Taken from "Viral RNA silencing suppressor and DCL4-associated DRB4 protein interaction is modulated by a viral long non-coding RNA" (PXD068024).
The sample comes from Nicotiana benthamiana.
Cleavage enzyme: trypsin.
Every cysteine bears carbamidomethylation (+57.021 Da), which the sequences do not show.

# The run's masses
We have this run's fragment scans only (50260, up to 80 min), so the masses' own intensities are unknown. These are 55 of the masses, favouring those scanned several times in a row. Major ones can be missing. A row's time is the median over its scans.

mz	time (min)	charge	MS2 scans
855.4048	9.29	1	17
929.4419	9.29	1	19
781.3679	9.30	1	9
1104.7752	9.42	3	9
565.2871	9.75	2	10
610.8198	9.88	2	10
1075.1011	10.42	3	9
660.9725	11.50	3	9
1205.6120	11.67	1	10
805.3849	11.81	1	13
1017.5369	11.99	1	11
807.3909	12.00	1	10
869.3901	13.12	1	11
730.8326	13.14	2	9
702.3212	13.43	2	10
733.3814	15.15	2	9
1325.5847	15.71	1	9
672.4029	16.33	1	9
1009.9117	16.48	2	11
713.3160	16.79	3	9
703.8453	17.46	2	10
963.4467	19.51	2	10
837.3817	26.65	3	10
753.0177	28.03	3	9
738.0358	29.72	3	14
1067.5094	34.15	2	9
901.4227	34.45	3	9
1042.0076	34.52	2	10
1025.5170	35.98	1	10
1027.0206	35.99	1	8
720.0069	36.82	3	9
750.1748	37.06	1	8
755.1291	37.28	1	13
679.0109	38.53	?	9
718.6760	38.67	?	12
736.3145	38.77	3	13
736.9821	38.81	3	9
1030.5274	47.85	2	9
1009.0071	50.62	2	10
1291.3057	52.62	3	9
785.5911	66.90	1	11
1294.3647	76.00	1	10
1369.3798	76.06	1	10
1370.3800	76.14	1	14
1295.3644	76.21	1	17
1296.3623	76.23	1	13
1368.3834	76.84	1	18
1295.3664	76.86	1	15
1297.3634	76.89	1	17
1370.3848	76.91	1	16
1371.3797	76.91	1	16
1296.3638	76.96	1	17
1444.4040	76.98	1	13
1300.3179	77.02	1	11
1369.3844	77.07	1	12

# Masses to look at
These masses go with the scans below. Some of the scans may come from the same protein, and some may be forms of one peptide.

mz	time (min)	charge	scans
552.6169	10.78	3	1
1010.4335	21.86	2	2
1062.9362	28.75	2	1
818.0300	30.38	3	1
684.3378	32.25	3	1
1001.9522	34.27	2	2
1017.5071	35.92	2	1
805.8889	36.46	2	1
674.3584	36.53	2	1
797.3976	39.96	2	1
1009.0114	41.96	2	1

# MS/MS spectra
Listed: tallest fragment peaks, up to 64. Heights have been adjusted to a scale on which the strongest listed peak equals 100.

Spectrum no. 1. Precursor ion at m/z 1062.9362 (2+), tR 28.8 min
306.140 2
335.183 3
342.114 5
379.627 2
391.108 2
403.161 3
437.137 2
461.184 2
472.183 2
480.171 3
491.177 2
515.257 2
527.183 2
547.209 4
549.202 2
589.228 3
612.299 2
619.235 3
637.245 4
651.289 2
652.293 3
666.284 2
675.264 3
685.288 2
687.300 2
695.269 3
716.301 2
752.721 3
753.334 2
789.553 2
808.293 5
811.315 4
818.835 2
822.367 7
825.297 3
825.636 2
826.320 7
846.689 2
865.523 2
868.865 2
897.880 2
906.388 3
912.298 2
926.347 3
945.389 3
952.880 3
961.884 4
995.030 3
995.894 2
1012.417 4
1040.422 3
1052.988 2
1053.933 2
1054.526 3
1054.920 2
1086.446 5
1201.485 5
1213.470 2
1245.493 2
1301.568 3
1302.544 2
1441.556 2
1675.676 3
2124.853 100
Fragment assignments: no assignments
Call: unknown

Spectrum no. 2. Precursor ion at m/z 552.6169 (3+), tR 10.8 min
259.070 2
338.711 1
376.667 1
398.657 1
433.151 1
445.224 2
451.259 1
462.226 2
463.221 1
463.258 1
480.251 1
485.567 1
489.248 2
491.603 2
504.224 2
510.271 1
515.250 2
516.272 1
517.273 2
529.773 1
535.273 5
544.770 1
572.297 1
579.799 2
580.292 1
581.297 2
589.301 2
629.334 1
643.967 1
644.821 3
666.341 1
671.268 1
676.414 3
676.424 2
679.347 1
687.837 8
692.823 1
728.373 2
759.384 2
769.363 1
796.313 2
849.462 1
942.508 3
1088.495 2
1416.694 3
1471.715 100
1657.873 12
Fragment assignments: {"338.71": "y5²⁺", "579.80": "y9²⁺", "581.30": "b6-H2O", "676.41": "y5", "687.84": "y11²⁺", "942.51": "y7", "1471.72": "y12"}
Call: ALPSETDEHPKIYR (prob. 90%)

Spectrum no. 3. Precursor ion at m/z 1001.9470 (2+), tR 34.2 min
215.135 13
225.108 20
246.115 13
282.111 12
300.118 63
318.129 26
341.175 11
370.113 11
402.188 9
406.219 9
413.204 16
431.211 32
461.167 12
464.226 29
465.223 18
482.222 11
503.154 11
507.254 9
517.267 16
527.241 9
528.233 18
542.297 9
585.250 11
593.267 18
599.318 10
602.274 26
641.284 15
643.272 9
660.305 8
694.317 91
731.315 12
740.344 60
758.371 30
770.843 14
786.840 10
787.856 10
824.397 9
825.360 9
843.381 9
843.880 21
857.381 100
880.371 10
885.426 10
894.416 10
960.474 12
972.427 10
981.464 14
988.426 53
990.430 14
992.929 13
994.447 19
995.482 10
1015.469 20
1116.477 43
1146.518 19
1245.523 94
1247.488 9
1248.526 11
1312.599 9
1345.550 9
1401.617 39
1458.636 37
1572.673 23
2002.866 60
Fragment assignments: {"300.12": "b3-H2O", "318.13": "b3", "413.20": "b4-H2O", "431.21": "b4", "464.23": "y4", "527.24": "b5-H2O", "528.23": "b5-NH3", "585.25": "b6-NH3", "593.27": "y5", "602.27": "b6", "641.28": "b7-H2O", "694.32": "y6", "740.34": "b8-H2O", "758.37": "b8", "786.84": "y14²⁺", "843.38": "y15²⁺", "857.38": "y7", "988.43": "y8", "992.93": "p-H2O²⁺", "1015.47": "b10", "1116.48": "y9", "1146.52": "b11", "1245.52": "y10", "1401.62": "y12", "1458.64": "y13", "1572.67": "y14"}
Call: DTTLNGGVEQMYTEMASR (prob. 99%)

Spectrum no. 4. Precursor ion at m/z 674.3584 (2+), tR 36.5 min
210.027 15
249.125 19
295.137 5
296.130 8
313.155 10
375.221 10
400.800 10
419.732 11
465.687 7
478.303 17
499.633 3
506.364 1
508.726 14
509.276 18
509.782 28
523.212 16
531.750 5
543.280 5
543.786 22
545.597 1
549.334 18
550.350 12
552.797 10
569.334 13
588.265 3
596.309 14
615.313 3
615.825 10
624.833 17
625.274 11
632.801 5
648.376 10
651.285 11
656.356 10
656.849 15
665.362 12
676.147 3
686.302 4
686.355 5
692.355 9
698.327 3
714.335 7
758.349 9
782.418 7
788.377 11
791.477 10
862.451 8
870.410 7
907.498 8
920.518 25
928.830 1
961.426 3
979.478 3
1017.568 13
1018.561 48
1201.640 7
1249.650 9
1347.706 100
Fragment assignments: {"313.16": "b4-H2O", "478.30": "y4", "509.28": "y9²⁺", "543.79": "y10-H2O²⁺", "549.33": "y5", "552.80": "y10²⁺", "596.31": "y11²⁺", "615.83": "y12-H2O²⁺", "624.83": "y12²⁺", "665.36": "p-H2O²⁺", "686.30": "b7", "791.48": "y7", "870.41": "b9", "920.52": "y8", "1017.57": "y9"}
Call: VGSSPEEIAAFLK (prob. 99%)

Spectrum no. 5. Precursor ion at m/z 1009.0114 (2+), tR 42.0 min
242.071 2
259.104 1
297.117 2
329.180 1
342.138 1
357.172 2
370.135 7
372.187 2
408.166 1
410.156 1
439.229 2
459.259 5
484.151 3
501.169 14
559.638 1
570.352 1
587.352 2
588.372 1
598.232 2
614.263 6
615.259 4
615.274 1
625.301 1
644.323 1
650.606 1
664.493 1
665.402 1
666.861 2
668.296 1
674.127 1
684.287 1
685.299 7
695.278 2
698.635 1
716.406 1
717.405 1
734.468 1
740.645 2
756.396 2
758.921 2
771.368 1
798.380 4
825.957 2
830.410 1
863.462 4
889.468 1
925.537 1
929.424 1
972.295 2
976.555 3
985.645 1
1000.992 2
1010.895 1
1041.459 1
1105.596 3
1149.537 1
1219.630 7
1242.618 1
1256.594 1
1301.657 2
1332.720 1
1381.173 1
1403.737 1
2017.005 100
Fragment assignments: {"259.10": "b3", "342.14": "a4", "370.14": "b4", "372.19": "int. EKN", "459.26": "y4", "484.15": "b5-NH3", "501.17": "b5", "587.35": "y5", "614.26": "b6", "666.86": "y11²⁺", "685.30": "b7", "716.41": "y6", "758.92": "y13²⁺", "771.37": "b14-NH3²⁺", "798.38": "b8", "863.46": "y7", "976.56": "y8", "1041.46": "b10", "1105.60": "y9", "1219.63": "y10", "1332.72": "y11", "1403.74": "y12", "2017.01": "p"}
Call: SNGQ[Ammonia-loss]MLAINEIFEKNPTK (prob. 70%)

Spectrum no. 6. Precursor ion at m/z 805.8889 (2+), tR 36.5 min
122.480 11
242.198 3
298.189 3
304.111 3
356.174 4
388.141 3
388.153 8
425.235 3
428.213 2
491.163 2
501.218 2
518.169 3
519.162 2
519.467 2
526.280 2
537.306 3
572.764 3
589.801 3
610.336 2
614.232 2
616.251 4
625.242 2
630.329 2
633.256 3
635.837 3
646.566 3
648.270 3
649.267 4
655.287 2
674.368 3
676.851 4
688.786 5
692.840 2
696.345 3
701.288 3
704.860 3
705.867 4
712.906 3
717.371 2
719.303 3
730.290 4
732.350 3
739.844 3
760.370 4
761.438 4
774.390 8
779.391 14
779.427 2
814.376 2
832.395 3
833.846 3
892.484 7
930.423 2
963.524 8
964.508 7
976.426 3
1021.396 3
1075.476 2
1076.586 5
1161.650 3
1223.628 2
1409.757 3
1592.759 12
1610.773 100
Fragment assignments: {"388.14": "b4", "648.27": "b6", "696.35": "y12-NH3²⁺", "701.29": "b7-H2O", "704.86": "y12²⁺", "719.30": "b7", "779.39": "y6", "814.38": "b8-H2O", "832.40": "b8", "892.48": "y7", "963.52": "y8", "1075.48": "b10", "1076.59": "y9", "1223.63": "y10", "1610.77": "p"}
Call: SN[Deamidated]GQM[Oxidation]LAINEIFEK (prob. 95%)

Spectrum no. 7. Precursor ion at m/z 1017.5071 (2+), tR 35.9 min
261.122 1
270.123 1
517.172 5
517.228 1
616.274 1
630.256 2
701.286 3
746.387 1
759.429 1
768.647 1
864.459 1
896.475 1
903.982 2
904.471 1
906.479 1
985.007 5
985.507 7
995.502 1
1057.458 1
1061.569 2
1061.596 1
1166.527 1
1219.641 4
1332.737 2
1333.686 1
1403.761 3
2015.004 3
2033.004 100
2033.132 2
Fragment assignments: {"1219.64": "y10", "1332.74": "y11", "1403.76": "y12"}
Call: SNGQMLAINEIFEKNPTK (prob. 60%)

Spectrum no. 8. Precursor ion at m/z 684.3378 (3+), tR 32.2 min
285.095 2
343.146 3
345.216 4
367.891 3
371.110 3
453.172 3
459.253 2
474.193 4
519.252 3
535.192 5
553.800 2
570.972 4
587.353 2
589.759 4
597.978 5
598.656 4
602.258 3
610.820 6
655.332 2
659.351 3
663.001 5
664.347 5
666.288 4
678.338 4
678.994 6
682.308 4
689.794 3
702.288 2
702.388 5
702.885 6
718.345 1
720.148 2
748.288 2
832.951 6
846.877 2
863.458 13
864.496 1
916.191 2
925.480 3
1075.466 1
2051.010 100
Fragment assignments: {"345.22": "y3", "459.25": "y4", "587.35": "y5", "610.82": "y10²⁺", "655.33": "y17³⁺", "678.34": "p-H2O³⁺", "702.89": "y12²⁺", "832.95": "y14²⁺", "863.46": "y7", "925.48": "y16²⁺", "1075.47": "b10", "2051.01": "p"}
Call: SNGQM[Oxidation]LAIN[Deamidated]EIFEKNPTK (prob. 55%); else SN[Deamidated]GQM[Oxidation]LAINEIFEKNPTK (prob. 20%); else SNGQ[Deamidated]M[Oxidation]LAINEIFEKNPTK (prob. 5%)

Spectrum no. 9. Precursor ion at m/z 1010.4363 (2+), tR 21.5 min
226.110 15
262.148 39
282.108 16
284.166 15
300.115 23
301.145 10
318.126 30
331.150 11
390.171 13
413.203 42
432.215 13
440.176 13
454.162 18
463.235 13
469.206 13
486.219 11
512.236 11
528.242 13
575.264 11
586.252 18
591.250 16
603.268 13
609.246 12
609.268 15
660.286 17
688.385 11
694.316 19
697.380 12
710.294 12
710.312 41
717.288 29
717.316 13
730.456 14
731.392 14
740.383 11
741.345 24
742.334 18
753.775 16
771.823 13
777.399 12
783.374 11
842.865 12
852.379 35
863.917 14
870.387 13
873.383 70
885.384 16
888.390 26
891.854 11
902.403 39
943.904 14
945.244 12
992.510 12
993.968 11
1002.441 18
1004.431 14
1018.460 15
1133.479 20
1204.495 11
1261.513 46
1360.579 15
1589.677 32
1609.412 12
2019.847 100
Fragment assignments: {"262.15": "y2", "300.12": "b3-H2O", "318.13": "b3", "413.20": "b4-H2O", "591.25": "y5-H2O", "603.27": "b6", "609.27": "y5", "660.29": "b7", "710.31": "y6", "741.35": "b8-H2O", "742.33": "b8-NH3", "842.87": "y15-H2O²⁺", "870.39": "b9-H2O", "873.38": "y7", "888.39": "b9", "902.40": "y16²⁺", "943.90": "y17-H2O²⁺", "1004.43": "y8", "1261.51": "y10", "1360.58": "y11", "1589.68": "y14"}
Call: DTTLN[Deamidated]GGVEQMYTEM[Oxidation]ASR (prob. 98%)

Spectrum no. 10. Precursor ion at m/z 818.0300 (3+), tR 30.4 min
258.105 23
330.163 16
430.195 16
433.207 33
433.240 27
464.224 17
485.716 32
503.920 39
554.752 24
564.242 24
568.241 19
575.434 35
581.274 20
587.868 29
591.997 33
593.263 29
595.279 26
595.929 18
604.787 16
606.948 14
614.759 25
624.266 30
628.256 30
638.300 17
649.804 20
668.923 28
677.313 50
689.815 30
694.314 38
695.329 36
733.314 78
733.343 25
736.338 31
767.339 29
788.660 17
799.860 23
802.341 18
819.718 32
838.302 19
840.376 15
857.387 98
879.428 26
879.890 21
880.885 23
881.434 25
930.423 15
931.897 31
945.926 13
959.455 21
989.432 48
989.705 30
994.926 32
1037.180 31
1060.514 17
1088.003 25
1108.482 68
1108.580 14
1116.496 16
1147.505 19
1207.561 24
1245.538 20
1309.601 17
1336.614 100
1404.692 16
Relative to scan 3, the neutral mass is about 449.19 Da heavier. The peaks in common include that scan's y4, y5, y6, y7, y9 and y10. Moved by the same mass: that scan's b8 to 1207.56 (b11 here).
Fragment assignments: {"464.22": "y4", "485.72": "y8-H2O²⁺", "554.75": "b10²⁺", "564.24": "b4", "593.26": "y5", "595.28": "b11-H2O²⁺", "614.76": "y10-NH3²⁺", "694.31": "y6", "840.38": "y7-NH3", "857.39": "y7", "879.43": "b7", "879.89": "b15²⁺", "930.42": "b16²⁺", "994.93": "b17²⁺", "1108.48": "b10", "1116.50": "y9", "1207.56": "b11", "1245.54": "y10", "1336.61": "b12"}
Call: EYRDTTLN[Deamidated]GGVEQMYTEMASR (prob. 85%)

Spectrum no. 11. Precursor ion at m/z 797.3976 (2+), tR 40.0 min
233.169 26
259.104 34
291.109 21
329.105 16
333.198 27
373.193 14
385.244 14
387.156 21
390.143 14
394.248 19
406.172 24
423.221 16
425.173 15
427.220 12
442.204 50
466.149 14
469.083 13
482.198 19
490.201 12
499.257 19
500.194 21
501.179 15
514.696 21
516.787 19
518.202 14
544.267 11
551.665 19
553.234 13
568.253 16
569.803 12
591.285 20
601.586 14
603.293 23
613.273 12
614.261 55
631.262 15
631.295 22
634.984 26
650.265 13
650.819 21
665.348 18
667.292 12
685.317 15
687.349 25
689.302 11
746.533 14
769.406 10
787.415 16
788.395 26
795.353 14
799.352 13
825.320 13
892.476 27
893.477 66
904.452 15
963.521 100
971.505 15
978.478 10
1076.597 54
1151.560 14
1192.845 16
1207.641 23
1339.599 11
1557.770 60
Against scan 6, the neutral mass is about 16.98 Da lighter. Shared peaks include that scan's y7, y8 and y9. Shifted by that mass: scan 6's b6 to 631.30.
Fragment assignments: {"259.10": "b3", "373.19": "int. QML", "387.16": "b4", "423.22": "y3", "500.19": "b5-H2O", "501.18": "b5-NH3", "518.20": "b5", "603.29": "a6", "613.27": "b6-H2O", "614.26": "b6-NH3", "631.30": "b6", "665.35": "y5", "788.40": "p-H2O²⁺", "892.48": "y7", "963.52": "y8", "1076.60": "y9", "1207.64": "y10"}
Call: SNGQMLAINEIFEK (prob. 99%)

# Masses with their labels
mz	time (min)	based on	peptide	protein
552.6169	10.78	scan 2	ALPSETDEHPKIYR	a variant or close relative of 60S ribosomal protein L18a (A0A1U7V5H1)
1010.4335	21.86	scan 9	DTTLN[Deamidated]GGVEQMYTEM[Oxidation]ASR	a variant or close relative of 60S ribosomal protein L18a (A0A1U7V5H1)
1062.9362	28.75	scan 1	unlabelled	-
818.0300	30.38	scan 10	EYRDTTLN[Deamidated]GGVEQMYTEMASR	a variant or close relative of 60S ribosomal protein L18a (A0A1U7V5H1)
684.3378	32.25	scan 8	SNGQM[Oxidation]LAIN[Deamidated]EIFEKNPTK (uncertain)	60S ribosomal protein L18a (A0A1U7V5H1), if the peptide is right
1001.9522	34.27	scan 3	DTTLNGGVEQMYTEMASR	a variant or close relative of 60S ribosomal protein L18a (A0A1U7V5H1)
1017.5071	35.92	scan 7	SNGQMLAINEIFEKNPTK (uncertain)	60S ribosomal protein L18a (A0A1U7V5H1), if the peptide is right
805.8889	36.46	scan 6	SN[Deamidated]GQM[Oxidation]LAINEIFEK	60S ribosomal protein L18a (A0A1U7V5H1)
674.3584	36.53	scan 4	VGSSPEEIAAFLK	Brefeldin A-inhibited guanine nucleotide-exchange protein 2-like (A0A1U7YIL0)
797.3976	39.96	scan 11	SNGQMLAINEIFEK	60S ribosomal protein L18a (A0A1U7V5H1)
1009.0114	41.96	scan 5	SNGQ[Ammonia-loss]MLAINEIFEKNPTK (uncertain)	60S ribosomal protein L18a (A0A1U7V5H1), if the peptide is right

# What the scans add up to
- Scans 2, 3, 6, 9, 10 and 11: 4 peptides of 60S ribosomal protein L18a (LOC104210311, A0A1U7V5H1, Nicotiana sylvestris) or of its close relatives. Scans 5, 7 and 8 may belong here too.